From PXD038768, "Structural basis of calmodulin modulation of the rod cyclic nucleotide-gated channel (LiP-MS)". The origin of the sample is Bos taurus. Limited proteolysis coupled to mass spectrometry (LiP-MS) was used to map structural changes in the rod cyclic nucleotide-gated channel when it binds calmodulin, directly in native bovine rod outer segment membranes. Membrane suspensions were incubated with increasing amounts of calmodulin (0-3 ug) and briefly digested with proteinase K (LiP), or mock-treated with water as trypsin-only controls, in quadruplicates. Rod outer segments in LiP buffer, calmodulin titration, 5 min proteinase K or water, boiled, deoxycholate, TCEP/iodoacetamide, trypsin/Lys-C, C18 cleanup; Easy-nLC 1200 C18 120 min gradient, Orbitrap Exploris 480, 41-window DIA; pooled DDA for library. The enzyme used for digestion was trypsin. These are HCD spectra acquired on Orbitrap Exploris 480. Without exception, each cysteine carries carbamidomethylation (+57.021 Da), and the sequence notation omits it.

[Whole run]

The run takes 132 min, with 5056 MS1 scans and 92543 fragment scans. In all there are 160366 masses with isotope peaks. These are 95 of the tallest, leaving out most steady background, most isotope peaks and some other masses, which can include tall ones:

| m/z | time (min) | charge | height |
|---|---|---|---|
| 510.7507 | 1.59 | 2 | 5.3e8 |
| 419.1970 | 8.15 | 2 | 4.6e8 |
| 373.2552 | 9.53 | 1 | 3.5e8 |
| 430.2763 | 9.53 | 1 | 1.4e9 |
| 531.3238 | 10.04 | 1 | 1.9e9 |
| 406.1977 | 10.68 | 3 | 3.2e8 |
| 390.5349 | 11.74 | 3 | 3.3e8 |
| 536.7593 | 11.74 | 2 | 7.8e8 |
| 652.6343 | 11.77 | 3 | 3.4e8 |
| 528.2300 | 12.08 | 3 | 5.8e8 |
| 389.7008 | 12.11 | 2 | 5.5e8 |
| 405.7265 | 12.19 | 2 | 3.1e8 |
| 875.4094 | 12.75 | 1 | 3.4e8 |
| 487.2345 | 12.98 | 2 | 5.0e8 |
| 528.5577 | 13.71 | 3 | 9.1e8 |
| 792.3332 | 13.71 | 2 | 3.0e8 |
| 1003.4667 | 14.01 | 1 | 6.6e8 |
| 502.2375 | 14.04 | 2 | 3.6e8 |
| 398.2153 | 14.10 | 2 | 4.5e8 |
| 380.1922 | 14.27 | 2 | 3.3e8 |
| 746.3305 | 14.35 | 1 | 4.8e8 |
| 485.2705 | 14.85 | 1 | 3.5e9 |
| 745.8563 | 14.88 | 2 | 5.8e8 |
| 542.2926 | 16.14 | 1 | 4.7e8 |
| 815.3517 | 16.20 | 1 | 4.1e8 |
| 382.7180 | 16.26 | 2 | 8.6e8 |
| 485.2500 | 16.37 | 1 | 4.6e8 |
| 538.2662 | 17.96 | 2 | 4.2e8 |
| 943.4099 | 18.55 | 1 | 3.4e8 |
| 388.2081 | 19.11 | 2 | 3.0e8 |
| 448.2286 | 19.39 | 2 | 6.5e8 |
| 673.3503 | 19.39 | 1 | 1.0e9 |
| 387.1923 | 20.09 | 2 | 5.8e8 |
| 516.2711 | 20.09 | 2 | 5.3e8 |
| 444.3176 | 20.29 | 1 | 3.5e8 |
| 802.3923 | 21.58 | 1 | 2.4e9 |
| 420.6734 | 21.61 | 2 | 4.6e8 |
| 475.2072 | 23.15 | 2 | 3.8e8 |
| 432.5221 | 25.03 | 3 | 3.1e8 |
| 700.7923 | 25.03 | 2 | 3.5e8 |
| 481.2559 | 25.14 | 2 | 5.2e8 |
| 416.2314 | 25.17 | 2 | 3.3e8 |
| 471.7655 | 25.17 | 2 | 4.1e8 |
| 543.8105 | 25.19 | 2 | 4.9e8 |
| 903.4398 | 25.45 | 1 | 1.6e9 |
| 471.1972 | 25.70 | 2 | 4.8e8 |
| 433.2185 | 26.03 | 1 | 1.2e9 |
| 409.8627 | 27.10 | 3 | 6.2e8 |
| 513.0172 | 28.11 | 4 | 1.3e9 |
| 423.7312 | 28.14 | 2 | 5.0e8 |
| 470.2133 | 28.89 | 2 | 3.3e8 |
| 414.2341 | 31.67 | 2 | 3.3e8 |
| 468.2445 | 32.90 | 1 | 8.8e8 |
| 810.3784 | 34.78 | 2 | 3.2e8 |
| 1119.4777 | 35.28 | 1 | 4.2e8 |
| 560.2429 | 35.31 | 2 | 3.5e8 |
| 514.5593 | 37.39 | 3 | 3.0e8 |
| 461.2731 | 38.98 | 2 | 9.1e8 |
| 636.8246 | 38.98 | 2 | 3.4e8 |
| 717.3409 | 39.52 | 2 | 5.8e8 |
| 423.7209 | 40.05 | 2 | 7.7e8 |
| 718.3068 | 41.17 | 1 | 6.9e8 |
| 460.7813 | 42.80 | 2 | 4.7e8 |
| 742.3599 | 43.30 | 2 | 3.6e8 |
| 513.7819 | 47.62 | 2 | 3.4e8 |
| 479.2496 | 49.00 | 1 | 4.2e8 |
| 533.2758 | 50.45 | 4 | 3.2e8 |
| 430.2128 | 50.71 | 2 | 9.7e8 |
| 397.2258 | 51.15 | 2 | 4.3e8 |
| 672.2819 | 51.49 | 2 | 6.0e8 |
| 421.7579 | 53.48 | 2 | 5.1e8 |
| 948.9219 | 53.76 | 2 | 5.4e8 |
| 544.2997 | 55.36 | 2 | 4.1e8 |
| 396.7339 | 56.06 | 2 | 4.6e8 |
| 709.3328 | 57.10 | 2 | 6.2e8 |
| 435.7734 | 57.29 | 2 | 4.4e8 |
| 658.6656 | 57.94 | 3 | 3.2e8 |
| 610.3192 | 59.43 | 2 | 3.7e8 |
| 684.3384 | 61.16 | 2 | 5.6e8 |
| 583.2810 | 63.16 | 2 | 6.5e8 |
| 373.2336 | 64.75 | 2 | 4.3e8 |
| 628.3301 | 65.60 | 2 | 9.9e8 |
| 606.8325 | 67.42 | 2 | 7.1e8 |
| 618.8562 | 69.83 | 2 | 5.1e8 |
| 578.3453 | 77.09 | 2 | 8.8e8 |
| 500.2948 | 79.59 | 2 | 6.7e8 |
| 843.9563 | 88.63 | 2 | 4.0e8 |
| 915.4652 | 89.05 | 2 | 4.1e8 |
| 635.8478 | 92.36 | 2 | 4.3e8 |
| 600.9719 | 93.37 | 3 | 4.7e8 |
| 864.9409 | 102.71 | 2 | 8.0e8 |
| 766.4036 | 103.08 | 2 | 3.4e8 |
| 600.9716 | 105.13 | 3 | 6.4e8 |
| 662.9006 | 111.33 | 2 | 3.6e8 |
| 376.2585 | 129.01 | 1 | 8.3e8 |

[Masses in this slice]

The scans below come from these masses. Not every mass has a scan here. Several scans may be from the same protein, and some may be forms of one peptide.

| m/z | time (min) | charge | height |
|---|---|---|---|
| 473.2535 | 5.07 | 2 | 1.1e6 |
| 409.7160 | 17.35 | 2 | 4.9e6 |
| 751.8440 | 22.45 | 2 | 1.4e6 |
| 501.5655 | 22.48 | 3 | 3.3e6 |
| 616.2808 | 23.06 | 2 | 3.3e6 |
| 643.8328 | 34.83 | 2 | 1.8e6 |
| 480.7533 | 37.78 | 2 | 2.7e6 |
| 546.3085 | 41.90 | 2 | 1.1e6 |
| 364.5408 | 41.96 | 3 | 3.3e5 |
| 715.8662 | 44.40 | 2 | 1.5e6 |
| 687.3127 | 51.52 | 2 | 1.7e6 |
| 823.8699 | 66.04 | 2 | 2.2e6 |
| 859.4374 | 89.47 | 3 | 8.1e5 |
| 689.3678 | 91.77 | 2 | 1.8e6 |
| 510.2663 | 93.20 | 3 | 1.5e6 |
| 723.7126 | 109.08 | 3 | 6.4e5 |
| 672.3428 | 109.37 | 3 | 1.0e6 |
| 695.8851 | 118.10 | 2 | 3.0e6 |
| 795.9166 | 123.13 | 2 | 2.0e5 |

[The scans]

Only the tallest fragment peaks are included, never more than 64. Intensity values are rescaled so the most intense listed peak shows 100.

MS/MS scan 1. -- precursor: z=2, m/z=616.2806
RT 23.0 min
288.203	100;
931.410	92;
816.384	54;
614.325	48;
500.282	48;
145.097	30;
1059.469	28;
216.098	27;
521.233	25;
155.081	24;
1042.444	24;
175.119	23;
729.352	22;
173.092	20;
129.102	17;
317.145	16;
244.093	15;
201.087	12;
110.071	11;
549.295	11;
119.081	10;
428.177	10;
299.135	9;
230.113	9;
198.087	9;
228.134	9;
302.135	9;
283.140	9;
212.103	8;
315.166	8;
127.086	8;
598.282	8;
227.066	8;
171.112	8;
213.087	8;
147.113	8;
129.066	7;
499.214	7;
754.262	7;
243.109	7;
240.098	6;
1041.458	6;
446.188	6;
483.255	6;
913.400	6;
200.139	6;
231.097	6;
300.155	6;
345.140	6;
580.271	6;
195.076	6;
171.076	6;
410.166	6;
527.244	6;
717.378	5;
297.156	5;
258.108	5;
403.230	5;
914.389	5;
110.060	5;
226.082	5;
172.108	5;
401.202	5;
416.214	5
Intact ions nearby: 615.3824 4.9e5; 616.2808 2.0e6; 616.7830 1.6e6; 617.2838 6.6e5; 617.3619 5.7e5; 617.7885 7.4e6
Assignment: ATQDSDNPDLR
Est. probability: 99%
Not ruled out: none close
Fragment matches: y1 (175.119), y2 (288.203), y3 (403.230), y4 (500.282), y5 (614.325), y6 (729.352), y7 (816.384), y8 (931.410), y9 (1059.469), b2 (173.092), y4-NH3 (483.255), y8-H2O (913.400), y8-NH3 (914.389), y9-H2O (1041.458), y9-NH3 (1042.444), y9-H2O 2+ (521.233), b2-H2O (155.081), b3-H2O (283.140), a2 (145.097), int(NP) (212.103), int(PD) (213.087), int(QD-CO) (216.098), int(TQ) (230.113), int(QD) (244.093), int(TQD) (345.140)

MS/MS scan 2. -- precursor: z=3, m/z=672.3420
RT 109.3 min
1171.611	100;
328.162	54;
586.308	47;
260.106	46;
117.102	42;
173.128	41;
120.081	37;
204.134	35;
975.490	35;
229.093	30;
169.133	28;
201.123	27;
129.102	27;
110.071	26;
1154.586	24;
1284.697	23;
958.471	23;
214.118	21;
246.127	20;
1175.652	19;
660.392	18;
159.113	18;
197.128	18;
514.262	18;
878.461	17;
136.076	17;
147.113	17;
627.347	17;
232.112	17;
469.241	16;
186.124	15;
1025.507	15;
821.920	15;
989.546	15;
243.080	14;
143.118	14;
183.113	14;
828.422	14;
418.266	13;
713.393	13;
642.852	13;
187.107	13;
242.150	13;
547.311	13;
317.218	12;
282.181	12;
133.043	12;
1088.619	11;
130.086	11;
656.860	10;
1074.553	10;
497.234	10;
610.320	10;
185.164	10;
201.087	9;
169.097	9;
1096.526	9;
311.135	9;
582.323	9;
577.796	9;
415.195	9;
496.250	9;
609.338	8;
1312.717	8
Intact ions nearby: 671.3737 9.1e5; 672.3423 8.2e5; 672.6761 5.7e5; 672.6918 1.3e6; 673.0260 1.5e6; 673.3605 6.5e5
Assignment: VCINSEHSVDTLLETLGK
Est. probability: 99%
Not ruled out: none close
Fragment matches: y1 (147.113), y2 (204.134), y3 (317.218), y3 2+ (159.113), y4 (418.266), y5 (547.311), y6 (660.392), y9 (989.546), y10 (1088.619), y11 (1175.652), y12 (1312.717), y12 2+ (656.860), y15 2+ (821.920), y16 2+ (878.461), y17 2+ (958.471), b2 (260.106), y1-H2O (129.102), y1-NH3 (130.086), y2-H2O (186.124), y2-NH3 (187.107), y4-NH3 2+ (201.123), a2 (232.112), immonium H (110.071), immonium C(cam) (133.043)

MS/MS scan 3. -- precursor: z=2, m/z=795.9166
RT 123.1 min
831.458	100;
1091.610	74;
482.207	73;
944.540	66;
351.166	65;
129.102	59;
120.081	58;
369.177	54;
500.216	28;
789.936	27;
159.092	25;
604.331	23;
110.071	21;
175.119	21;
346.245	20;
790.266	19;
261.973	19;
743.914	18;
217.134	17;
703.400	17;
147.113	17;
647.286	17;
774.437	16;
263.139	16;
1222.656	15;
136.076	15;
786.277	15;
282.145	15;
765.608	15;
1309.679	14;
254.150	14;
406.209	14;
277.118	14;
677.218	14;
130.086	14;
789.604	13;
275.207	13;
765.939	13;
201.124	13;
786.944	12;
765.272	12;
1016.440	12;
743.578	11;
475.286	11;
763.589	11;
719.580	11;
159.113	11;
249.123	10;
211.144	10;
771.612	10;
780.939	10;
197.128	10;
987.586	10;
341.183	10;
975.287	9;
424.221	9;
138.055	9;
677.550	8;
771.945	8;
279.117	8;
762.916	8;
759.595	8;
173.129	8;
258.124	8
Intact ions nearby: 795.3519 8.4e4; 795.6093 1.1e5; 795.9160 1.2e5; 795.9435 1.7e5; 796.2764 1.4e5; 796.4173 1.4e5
Assignment: (-17.03)-QAVSMFLGAVEEAKK
Est. probability: 99%
Not ruled out: none close
Fragment matches: y1 (147.113), y2 (275.207), y3 (346.245), y4 (475.286), y5 (604.331), y6 (703.400), y7 (774.437), y8 (831.458), y9 (944.540), y10 (1091.610), y11 (1222.656), y12 (1309.679), b3 (282.145), b4 (369.177), b5 (500.216), b6 (647.286), y1-H2O (129.102), y1-NH3 (130.086), b4-H2O (351.166), b5-H2O (482.207), a3 (254.150), a4 (341.183), int(MF) (279.117), immonium F (120.081)

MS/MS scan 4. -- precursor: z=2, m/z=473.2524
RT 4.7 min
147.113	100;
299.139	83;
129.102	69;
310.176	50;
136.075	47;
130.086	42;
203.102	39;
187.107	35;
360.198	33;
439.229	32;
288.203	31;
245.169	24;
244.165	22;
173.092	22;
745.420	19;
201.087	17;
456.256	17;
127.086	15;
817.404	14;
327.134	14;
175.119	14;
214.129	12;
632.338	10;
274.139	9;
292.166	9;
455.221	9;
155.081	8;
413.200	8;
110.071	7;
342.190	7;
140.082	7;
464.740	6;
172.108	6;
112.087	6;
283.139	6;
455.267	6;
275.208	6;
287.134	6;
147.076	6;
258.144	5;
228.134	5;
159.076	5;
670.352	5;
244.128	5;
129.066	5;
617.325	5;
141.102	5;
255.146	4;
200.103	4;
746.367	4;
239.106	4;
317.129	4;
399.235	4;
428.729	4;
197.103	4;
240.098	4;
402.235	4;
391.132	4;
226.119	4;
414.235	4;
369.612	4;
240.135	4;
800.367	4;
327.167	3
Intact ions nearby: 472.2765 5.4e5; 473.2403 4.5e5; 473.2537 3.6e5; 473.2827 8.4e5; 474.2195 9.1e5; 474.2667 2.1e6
Assignment: AELNNEKK
Est. probability: 30%
Not ruled out: KAELNNEK, probability 30%
Different peptides fit this precursor.
Fragment matches (first sequence): y1 (147.113), y2 (275.208), y5 (632.338), y6 (745.420), b2 (201.087), y1-H2O (129.102), y1-NH3 (130.086), y7-H2O 2+ (428.729), a2 (173.092), p-NH3 2+ (464.740)

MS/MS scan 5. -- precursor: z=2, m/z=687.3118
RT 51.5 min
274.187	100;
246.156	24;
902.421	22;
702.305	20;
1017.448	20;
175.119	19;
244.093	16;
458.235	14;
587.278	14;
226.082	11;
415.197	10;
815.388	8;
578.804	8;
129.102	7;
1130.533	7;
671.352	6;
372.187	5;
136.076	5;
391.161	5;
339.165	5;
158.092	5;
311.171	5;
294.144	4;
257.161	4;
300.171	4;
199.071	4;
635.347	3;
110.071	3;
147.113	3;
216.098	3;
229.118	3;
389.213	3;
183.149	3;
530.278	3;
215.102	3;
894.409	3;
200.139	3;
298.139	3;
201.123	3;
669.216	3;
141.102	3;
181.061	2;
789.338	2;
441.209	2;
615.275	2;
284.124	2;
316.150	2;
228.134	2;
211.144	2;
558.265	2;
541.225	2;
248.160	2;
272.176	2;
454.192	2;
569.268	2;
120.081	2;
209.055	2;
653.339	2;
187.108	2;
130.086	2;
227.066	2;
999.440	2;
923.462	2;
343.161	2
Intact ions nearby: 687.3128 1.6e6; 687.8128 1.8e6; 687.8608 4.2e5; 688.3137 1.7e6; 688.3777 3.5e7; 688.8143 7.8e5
Assignment: ENLDSLDEPDAR
Est. probability: 99%
Not ruled out: none close
Fragment matches: y1 (175.119), y2 (246.156), y4 (458.235), y5 (587.278), y6 (702.305), y7 (815.388), y8 (902.421), y9 (1017.448), y10 (1130.533), b2 (244.093), y1-NH3 (158.092), y4-NH3 (441.209), y5-H2O (569.268), y9-H2O (999.440), b2-H2O (226.082), b2-NH3 (227.066), b3-H2O (339.165), b4-H2O (454.192), b5-H2O (541.225), a2 (216.098), int(NL-CO) (200.139), int(SL) (201.123), int(NL) (228.134), int(LD) (229.118), int(PDA) (284.124), int(LDS-H2O) (298.139), int(LDS) (316.150), int(NLD) (343.161)

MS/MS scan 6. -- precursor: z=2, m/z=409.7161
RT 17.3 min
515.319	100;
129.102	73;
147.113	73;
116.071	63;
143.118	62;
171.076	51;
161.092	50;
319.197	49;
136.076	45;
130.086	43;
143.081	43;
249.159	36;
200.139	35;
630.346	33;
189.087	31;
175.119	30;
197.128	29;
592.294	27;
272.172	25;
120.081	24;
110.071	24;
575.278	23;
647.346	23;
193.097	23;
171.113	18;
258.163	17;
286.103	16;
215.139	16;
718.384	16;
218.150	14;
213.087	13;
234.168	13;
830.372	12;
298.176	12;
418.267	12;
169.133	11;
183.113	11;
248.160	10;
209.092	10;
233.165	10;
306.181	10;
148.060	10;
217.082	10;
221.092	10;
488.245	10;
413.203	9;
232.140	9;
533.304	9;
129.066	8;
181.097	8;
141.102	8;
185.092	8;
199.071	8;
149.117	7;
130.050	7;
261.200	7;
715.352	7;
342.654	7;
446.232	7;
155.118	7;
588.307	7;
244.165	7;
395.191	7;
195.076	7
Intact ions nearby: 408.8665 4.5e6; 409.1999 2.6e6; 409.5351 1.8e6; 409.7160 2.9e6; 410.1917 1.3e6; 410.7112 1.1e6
Assignment: STDPVTAK
Est. probability: 99%
Not ruled out: none close
Fragment matches: y1 (147.113), y2 (218.150), y3 (319.197), y4 (418.267), y5 (515.319), y5 2+ (258.163), y6 (630.346), b2 (189.087), y1-H2O (129.102), y1-NH3 (130.086), y2-H2O (200.139), y5-H2O 2+ (249.159), b2-H2O (171.076), b3-H2O (286.103), a2 (161.092), int(PVT) (298.176), int(TDPV) (413.203)

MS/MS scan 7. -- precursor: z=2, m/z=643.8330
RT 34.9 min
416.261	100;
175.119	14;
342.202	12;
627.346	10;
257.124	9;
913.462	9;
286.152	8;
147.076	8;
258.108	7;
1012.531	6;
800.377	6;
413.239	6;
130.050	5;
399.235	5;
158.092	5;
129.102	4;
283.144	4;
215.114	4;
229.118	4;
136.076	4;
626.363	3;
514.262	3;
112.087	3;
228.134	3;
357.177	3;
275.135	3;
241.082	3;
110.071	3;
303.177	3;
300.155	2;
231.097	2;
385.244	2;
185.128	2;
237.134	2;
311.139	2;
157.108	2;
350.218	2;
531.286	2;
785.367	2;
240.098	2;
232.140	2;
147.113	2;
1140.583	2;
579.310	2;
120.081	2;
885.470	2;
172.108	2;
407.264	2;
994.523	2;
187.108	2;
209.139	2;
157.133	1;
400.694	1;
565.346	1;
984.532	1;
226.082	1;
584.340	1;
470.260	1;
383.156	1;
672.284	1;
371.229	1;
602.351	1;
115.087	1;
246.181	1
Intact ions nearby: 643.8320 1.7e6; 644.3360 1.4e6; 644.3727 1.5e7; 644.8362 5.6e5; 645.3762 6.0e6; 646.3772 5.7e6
Assignment: KPSETQELVQQ
Est. probability: 80%
Not ruled out: none close
Fragment matches: y1 (147.076), y2 (275.135), b7 (800.377), b7 2+ (400.694), b8 (913.462), b9 (1012.531), b10 (1140.583), y1-NH3 (130.050), y2-H2O (257.124), y2-NH3 (258.108), y3-NH3 (357.177), y4-NH3 (470.260), b9-H2O (994.523), a8 (885.470), a9 (984.532)

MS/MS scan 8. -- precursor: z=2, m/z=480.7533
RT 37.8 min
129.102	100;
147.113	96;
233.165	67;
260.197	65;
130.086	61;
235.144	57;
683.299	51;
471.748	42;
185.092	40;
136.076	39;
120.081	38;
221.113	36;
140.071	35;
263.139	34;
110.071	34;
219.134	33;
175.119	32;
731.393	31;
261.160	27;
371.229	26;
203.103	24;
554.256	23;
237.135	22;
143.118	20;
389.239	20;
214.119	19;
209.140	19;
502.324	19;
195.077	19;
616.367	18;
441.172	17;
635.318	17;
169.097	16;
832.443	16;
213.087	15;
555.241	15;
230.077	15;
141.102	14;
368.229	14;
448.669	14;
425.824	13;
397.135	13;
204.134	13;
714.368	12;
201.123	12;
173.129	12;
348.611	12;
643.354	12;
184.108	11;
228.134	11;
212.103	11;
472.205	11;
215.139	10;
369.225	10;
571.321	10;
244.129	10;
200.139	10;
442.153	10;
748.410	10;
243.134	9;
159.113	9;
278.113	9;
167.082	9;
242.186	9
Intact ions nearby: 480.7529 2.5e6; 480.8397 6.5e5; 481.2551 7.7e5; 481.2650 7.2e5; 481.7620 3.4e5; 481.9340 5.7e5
Assignment: QTDNLELK
Est. probability: 99%
Not ruled out: none close
Fragment matches: y1 (147.113), y2 (260.197), y3 (389.239), y4 (502.324), y5 (616.367), y6 (731.393), y7 (832.443), y1-H2O (129.102), y1-NH3 (130.086), y2-H2O (242.186), y3-H2O (371.229), y6-NH3 (714.368), b2-H2O (212.103), b2-NH3 (213.087), b4-H2O (441.172), b4-NH3 (442.153), b5-H2O (554.256), b5-NH3 (555.241), b6-H2O (683.299), p-H2O 2+ (471.748), int(DNLE) (472.205)

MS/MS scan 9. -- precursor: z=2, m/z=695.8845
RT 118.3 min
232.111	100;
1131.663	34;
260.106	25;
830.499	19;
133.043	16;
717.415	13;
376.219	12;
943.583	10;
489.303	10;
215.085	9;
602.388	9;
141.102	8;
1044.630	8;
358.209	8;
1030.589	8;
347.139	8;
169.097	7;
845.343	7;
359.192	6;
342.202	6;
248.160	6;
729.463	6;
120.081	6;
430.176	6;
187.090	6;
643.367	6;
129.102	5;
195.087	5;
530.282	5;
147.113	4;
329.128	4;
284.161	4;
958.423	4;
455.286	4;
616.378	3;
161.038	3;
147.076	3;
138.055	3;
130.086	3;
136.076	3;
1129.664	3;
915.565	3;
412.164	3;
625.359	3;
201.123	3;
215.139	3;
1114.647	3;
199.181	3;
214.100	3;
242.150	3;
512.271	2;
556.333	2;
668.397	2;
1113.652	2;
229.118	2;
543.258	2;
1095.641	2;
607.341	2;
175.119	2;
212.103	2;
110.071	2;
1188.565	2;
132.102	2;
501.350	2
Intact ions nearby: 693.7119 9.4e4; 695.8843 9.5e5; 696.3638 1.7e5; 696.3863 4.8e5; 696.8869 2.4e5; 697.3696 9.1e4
Assignment: CVSTLLDLIQTK
Est. probability: 99%
Not ruled out: none close
Fragment matches: y1 (147.113), y2 (248.160), y3 (376.219), y4 (489.303), y5 (602.388), y6 (717.415), y7 (830.499), y8 (943.583), y9 (1044.630), y10 (1131.663), b2 (260.106), b3 (347.139), y1-H2O (129.102), y1-NH3 (130.086), y3-H2O (358.209), y3-NH3 (359.192), y10-H2O (1113.652), b3-H2O (329.128), b4-H2O (430.176), b5-H2O (543.258), a1 (133.043), a2 (232.111), int(LD-CO) (201.123), int(TL) (215.139), int(LD) (229.118), int(IQ) (242.150), int(LLD) (342.202), int(LLDL) (455.286), y10-H2O 13C (1114.647)
Apparently also in the isolation window: GHYTEGAELVDSVLDVVRK [z=3] - b2 (195.087), y4 (501.350), y5 (616.378), y6 (729.463), b8 (845.343), y8 (915.565), b9 (958.423), y9 (1030.589), y10 (1129.664)

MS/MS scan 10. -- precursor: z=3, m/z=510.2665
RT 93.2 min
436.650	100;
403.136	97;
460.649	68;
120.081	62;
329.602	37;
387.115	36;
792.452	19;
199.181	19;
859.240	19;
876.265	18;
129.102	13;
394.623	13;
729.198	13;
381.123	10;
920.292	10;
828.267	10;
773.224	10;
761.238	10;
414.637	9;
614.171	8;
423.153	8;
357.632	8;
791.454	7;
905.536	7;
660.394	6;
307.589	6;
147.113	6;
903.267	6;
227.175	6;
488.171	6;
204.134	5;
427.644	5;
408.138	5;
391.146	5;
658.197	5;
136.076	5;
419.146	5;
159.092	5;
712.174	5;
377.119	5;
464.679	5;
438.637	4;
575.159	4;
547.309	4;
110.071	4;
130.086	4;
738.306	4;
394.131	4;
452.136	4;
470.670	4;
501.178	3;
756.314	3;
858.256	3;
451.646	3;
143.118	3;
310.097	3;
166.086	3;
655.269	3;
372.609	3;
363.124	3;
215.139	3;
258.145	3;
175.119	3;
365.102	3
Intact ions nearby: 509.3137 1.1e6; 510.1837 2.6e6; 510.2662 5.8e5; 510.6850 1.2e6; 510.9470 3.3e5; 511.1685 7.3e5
Against scan 2, this peptide measures about 486.23 Da lighter. Recurring here: that scan's y1, y2, y5 and y6.
Assignment: SEHSVDTLLETLGK
Est. probability: 85%
Not ruled out: none close
Fragment matches: y1 (147.113), y2 (204.134), y5 (547.309), y6 (660.394), b6 (655.269), b7 (756.314), y1-H2O (129.102), y1-NH3 (130.086), b7-H2O (738.306), immonium H (110.071)

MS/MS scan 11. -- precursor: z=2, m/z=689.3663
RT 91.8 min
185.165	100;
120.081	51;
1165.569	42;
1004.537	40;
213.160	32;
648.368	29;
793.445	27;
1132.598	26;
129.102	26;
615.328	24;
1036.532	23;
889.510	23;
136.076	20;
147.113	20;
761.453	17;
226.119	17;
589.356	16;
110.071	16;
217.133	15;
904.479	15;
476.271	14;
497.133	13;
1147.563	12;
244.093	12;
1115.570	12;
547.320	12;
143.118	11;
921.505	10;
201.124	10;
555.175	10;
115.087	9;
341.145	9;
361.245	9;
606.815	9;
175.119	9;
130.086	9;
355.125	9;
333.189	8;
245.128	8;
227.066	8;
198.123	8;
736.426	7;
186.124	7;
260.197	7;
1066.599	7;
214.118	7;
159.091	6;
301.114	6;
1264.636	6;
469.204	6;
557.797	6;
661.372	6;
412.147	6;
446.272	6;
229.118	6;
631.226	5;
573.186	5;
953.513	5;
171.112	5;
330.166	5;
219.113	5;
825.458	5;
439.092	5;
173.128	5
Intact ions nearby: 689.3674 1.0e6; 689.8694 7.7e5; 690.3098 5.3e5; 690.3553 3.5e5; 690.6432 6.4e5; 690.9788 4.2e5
Assignment: LVEDQGFLDTLK
Est. probability: 99%
Not ruled out: none close
Fragment matches: y1 (147.113), y2 (260.197), y3 (361.245), y4 (476.271), y5 (589.356), y6 (736.426), y7 (793.445), y8 (921.505), y9 (1036.532), y10 (1165.569), y11 (1264.636), b2 (213.160), y1-H2O (129.102), y1-NH3 (130.086), y8-NH3 (904.479), y10-H2O (1147.563), a2 (185.165), int(VE-CO) (201.124), int(VE) (229.118), int(DQ) (244.093), int(DQG) (301.114), int(LDT) (330.166), immonium F (120.081)

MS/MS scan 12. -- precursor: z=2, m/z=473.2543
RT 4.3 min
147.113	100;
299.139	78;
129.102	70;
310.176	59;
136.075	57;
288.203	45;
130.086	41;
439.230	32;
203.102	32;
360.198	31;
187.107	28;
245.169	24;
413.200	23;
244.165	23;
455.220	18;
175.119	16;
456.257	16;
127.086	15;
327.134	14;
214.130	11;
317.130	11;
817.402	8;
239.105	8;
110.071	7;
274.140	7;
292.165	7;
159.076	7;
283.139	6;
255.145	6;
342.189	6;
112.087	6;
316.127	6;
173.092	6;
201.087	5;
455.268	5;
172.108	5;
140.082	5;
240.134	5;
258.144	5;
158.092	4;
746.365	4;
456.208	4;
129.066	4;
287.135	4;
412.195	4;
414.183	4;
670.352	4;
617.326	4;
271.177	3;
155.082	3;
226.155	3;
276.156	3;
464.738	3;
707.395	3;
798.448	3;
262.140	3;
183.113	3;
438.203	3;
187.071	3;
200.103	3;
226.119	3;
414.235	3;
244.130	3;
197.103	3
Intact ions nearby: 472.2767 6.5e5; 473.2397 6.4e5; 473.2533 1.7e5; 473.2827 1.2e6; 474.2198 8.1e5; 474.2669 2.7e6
Assignment: KAELNNEK
Est. probability: 99%
Not ruled out: none close
Fragment matches: y1 (147.113), y2 (276.156), y5 (617.326), y6 (746.365), y7 (817.402), b6 (670.352), y1-H2O (129.102), y1-NH3 (130.086), y2-H2O (258.144), b2-NH3 (183.113), p-NH3 2+ (464.738)

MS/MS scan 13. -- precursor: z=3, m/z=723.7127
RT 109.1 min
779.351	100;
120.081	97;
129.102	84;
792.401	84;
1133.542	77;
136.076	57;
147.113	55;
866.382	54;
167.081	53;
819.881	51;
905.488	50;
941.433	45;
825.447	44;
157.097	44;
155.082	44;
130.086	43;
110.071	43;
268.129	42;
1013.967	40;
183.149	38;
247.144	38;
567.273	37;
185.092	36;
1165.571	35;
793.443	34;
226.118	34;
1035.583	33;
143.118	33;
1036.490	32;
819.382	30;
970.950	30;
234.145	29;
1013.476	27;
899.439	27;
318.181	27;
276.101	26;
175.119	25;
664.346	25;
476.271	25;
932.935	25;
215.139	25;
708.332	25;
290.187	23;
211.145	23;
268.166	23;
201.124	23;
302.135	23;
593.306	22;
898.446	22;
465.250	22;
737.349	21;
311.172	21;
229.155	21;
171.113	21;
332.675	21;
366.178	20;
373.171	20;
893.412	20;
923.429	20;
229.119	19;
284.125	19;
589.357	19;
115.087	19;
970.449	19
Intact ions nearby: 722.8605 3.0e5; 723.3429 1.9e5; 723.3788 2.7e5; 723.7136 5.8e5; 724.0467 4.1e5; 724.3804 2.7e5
Relative to scan 11, this peptide measures about 791.40 Da heavier. Shared peaks include that scan's y1, y4, y5, y7 and y10.
Assignment: LHDINAQLVEDQGFLDTLK
Est. probability: 98%
Not ruled out: none close
Fragment matches: y1 (147.113), y4 (476.271), y5 (589.357), y7 (793.443), y10 (1165.571), b3 (366.178), b5 (593.306), b6 (664.346), b6 2+ (332.675), b7 (792.401), b8 (905.488), y1-H2O (129.102), y1-NH3 (130.086), int(GFL) (318.181), immonium H (110.071), immonium F (120.081)

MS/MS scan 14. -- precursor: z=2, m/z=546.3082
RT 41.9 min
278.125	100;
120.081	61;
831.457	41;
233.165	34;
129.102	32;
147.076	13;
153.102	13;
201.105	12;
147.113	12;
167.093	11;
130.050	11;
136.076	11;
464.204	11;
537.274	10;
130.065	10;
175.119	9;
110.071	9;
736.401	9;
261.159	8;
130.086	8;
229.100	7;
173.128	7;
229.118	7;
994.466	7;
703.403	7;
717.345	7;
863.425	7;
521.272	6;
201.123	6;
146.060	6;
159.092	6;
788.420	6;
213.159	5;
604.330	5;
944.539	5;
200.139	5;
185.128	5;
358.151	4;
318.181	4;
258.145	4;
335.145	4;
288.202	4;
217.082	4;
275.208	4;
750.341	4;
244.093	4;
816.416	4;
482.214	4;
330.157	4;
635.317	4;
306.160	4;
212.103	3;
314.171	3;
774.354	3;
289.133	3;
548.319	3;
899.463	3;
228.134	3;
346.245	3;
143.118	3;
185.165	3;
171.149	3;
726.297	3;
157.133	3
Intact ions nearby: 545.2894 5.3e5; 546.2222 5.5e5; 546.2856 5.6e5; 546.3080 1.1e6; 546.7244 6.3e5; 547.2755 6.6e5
Relative to scan 3, the neutral mass is about 499.22 Da lighter. Recurring here: that scan's y1, y2, y3, y5, y6, y8 and y9.
Assignment: FLGAVEEAKK
Est. probability: 99%
Not ruled out: none close
Fragment matches: y1 (147.113), y2 (275.208), y3 (346.245), y5 (604.330), y6 (703.403), y8 (831.457), y9 (944.539), b2 (261.159), b3 (318.181), y1-H2O (129.102), y1-NH3 (130.086), a2 (233.165), int(GAV) (228.134), immonium F (120.081)

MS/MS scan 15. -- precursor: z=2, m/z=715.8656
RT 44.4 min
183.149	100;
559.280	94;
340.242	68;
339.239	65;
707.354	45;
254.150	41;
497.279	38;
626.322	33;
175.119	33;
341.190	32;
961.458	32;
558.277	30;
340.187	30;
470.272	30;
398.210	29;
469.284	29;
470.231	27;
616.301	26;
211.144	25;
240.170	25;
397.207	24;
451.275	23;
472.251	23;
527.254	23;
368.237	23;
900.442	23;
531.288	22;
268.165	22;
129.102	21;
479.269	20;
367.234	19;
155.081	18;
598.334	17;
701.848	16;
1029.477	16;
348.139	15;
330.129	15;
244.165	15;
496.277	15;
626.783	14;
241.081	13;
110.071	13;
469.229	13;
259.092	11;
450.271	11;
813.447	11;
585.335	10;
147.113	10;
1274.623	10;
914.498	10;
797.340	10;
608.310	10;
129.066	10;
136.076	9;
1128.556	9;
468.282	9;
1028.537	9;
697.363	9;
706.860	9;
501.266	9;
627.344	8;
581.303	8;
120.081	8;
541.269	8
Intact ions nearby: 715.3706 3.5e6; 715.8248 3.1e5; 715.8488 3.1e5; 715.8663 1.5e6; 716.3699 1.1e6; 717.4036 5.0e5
Assignment: RVVDSVEDEVQR
Est. probability: 99%
Not ruled out: none close
Fragment matches: y1 (175.119), y4 (531.288), y8 (961.458), y11 (1274.623), b4 (470.272), b8 (900.442), b9 (1029.477), b10 (1128.556), p-H2O 2+ (706.860), p-NH3 2+ (707.354)

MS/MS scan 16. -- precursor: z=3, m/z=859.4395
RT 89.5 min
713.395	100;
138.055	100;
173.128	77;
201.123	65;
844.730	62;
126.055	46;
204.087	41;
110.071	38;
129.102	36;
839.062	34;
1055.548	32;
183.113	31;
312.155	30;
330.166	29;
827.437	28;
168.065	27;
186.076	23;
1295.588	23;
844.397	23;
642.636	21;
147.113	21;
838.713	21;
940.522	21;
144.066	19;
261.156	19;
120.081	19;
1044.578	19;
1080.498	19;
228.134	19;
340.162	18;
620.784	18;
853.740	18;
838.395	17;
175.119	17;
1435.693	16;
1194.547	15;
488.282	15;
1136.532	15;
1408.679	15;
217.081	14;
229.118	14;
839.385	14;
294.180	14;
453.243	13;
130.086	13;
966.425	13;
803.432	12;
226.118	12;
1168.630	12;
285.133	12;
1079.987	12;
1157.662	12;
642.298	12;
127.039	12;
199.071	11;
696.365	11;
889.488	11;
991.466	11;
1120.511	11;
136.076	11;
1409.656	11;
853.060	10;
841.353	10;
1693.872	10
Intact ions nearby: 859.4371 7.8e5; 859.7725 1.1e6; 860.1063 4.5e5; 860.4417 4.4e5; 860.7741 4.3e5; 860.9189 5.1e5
Assignment: LSEISESHPNSNLLDLNPQNINK
Est. probability: 99%
Not ruled out: none close
Fragment matches: y1 (147.113), y2 (261.156), y4 (488.282), y6 (713.395), y7 (827.437), y8 (940.522), y9 (1055.548), y10 (1168.630), b2 (201.123), b3 (330.166), b12 (1295.588), b13 (1408.679), y1-H2O (129.102), y1-NH3 (130.086), y6-NH3 (696.365), b2-H2O (183.113), b3-H2O (312.155), a2 (173.128), int(NPQ) (340.162), int(LNPQ) (453.243), immonium H (110.071)

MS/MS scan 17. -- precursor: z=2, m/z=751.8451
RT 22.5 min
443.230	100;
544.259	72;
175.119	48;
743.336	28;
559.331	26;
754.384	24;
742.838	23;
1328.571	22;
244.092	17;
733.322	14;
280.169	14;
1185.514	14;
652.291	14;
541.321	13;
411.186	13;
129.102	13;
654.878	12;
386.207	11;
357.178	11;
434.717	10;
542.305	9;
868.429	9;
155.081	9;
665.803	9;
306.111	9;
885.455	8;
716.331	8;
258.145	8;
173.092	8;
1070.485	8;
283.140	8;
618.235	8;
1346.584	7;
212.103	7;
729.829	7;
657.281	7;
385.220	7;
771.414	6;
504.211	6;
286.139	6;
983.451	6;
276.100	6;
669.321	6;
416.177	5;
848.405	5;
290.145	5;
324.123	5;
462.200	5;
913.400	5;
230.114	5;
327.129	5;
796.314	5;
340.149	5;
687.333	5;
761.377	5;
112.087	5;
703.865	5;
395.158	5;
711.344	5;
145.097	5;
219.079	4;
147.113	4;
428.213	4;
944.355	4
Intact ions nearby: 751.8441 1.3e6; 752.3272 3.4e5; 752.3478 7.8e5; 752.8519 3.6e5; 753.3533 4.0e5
Relative to scan 1, the neutral mass is about 271.13 Da heavier. Shared peaks include that scan's b2 and y1. Moved by the same mass: scan 1's y2 to 559.331 (y4 here), y4 to 771.414 (y6 here), y5 to 885.455 (y7 here).
Assignment: ATQDSDNPDLRDR
Est. probability: 99%
Not ruled out: none close
Fragment matches: y1 (175.119), y2 (290.145), y4 (559.331), y6 (771.414), y6 2+ (386.207), y7 (885.455), y7 2+ (443.230), y9 2+ (544.259), y11 2+ (665.803), y12 2+ (716.331), b2 (173.092), b4 (416.177), b6 (618.235), b9 (944.355), b12 (1328.571), y4-H2O (541.321), y4-NH3 (542.305), y6-NH3 (754.384), y7-NH3 (868.429), y7-NH3 2+ (434.717), y8-NH3 (983.451), y9-NH3 (1070.485), y10-NH3 (1185.514), b2-H2O (155.081), b3-H2O (283.140), a2 (145.097), p-H2O 2+ (742.838), p-NH3 2+ (743.336), int(NP) (212.103), int(TQ) (230.114), int(QD) (244.092), int(DNP) (327.129), int(DLR) (385.220), immonium R-NH3 (112.087)

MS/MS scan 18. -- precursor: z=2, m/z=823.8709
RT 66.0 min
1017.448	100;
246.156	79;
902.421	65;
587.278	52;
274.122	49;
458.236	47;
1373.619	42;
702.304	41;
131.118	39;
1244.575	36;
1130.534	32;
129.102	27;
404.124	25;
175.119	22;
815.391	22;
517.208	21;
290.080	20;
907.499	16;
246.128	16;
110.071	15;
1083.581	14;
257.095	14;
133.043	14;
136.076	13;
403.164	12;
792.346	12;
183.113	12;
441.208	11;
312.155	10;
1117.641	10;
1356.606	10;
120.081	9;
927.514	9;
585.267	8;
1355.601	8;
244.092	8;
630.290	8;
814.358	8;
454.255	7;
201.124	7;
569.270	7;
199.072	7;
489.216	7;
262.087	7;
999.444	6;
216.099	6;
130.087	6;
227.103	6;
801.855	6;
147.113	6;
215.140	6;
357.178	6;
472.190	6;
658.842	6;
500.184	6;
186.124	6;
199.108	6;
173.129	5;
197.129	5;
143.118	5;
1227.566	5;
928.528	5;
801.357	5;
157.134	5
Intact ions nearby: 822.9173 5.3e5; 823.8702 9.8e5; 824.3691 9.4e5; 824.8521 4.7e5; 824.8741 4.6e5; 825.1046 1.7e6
Against scan 5, this peptide measures about 273.12 Da heavier. The peaks in common include that scan's y2, y4, y5, y6, y7, y8, y9 and y10. Shifted by that mass: scan 5's b2 to 517.208 (b4 here).
Assignment: LCENLDSLDEPDAR
Est. probability: 99%
Not ruled out: none close
Fragment matches: y1 (175.119), y2 (246.156), y4 (458.236), y5 (587.278), y6 (702.304), y7 (815.391), y8 (902.421), y9 (1017.448), y10 (1130.534), y11 (1244.575), y12 (1373.619), b2 (274.122), b3 (403.164), b4 (517.208), b5 (630.290), y4-NH3 (441.208), y5-H2O (569.270), y9-H2O (999.444), y12-H2O (1355.601), b4-NH3 (500.184), a2 (246.128), a4 (489.216), int(SL-CO) (173.129), int(SL-H2O) (183.113), int(EP-CO) (199.108), int(SL) (201.124), int(EN-CO) (216.099), int(EP) (227.103), int(EN) (244.092), int(CE-CO) (262.087), int(CE) (290.080), int(ENL) (357.178), int(CEN) (404.124), immonium C(cam) (133.043), y12-H2O 13C (1356.606)

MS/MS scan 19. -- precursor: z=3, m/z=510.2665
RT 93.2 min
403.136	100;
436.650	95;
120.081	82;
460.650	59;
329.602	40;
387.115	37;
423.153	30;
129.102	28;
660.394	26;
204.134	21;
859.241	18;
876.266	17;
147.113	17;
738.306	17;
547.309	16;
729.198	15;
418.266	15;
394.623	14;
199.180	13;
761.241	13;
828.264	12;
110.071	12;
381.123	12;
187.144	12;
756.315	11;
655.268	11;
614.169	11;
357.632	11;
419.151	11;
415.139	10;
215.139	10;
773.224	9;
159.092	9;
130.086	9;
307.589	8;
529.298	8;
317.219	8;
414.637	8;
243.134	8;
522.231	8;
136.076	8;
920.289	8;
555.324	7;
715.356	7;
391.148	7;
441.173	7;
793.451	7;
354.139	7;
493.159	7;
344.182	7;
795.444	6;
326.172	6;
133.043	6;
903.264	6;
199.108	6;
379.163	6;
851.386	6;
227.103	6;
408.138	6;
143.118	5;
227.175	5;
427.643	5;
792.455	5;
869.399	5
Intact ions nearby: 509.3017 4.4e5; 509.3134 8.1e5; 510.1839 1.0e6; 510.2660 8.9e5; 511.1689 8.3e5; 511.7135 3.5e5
Same precursor as scan 10 and at about the same time. The peaks in common include that scan's b6, b7, y1, y2, y5 and y6.
Assignment: SEHSVDTLLETLGK
Est. probability: 99%
Not ruled out: none close
Fragment matches: y1 (147.113), y2 (204.134), y3 (317.219), y4 (418.266), y5 (547.309), y6 (660.394), b3 (354.139), b4 (441.173), b6 (655.268), b7 (756.315), b8 (869.399), y1-H2O (129.102), y1-NH3 (130.086), y5-H2O (529.298), b5-H2O (522.231), b7-H2O (738.306), b8-H2O (851.386), immonium H (110.071)

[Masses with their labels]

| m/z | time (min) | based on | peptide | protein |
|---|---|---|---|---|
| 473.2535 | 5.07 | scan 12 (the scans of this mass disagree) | KAELNNEK | AP2B1 |
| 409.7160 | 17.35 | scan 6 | STDPVTAK | AP2B1 |
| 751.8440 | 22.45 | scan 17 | ATQDSDNPDLRDR | AP2B1 |
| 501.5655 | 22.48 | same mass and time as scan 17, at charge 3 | ATQDSDNPDLRDR | AP2B1 |
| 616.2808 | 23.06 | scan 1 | ATQDSDNPDLR | AP2B1 |
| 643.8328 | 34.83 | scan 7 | KPSETQELVQQ (uncertain) | AP2B1, if the peptide is right |
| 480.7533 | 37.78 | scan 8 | QTDNLELK | AP2B1 |
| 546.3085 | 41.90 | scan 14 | FLGAVEEAKK | ALDH7A1 |
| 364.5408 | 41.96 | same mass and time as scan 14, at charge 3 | FLGAVEEAKK | ALDH7A1 |
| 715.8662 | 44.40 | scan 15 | RVVDSVEDEVQR | FARSA |
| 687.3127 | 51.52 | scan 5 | ENLDSLDEPDAR | AP2B1 |
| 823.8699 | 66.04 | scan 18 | LCENLDSLDEPDAR | AP2B1 |
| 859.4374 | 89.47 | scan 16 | LSEISESHPNSNLLDLNPQNINK | AP2B1 |
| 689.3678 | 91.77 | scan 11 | LVEDQGFLDTLK | a variant or close relative of AP2B1 |
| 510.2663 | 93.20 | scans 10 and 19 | SEHSVDTLLETLGK | ATOX1 |
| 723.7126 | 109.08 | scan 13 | LHDINAQLVEDQGFLDTLK | a variant or close relative of AP2B1 |
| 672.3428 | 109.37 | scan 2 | VCINSEHSVDTLLETLGK | ATOX1 |
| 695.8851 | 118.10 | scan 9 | CVSTLLDLIQTK | AP2B1 |
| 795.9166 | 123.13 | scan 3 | (-17.03)-QAVSMFLGAVEEAKK | ALDH7A1 |

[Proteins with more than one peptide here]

- Scans 1, 5, 6, 8, 9, 11, 12, 13, 16, 17 and 18: 11 peptides of AP-1 complex subunit beta-1 (AP2B1, Q08DS7) or of its close relatives. Scan 7 may belong here too.
- Scans 2, 10 and 19: 2 peptides of Copper transport protein ATOX1 (ATOX1, Q3T0E0). These scans cover residues 40-57 of its 68 residues.
- Scans 3 and 14: 2 peptides of Alpha-aminoadipic semialdehyde dehydrogenase (ALDH7A1, Q2KJC9). These scans cover residues 376-390 of its 539 residues.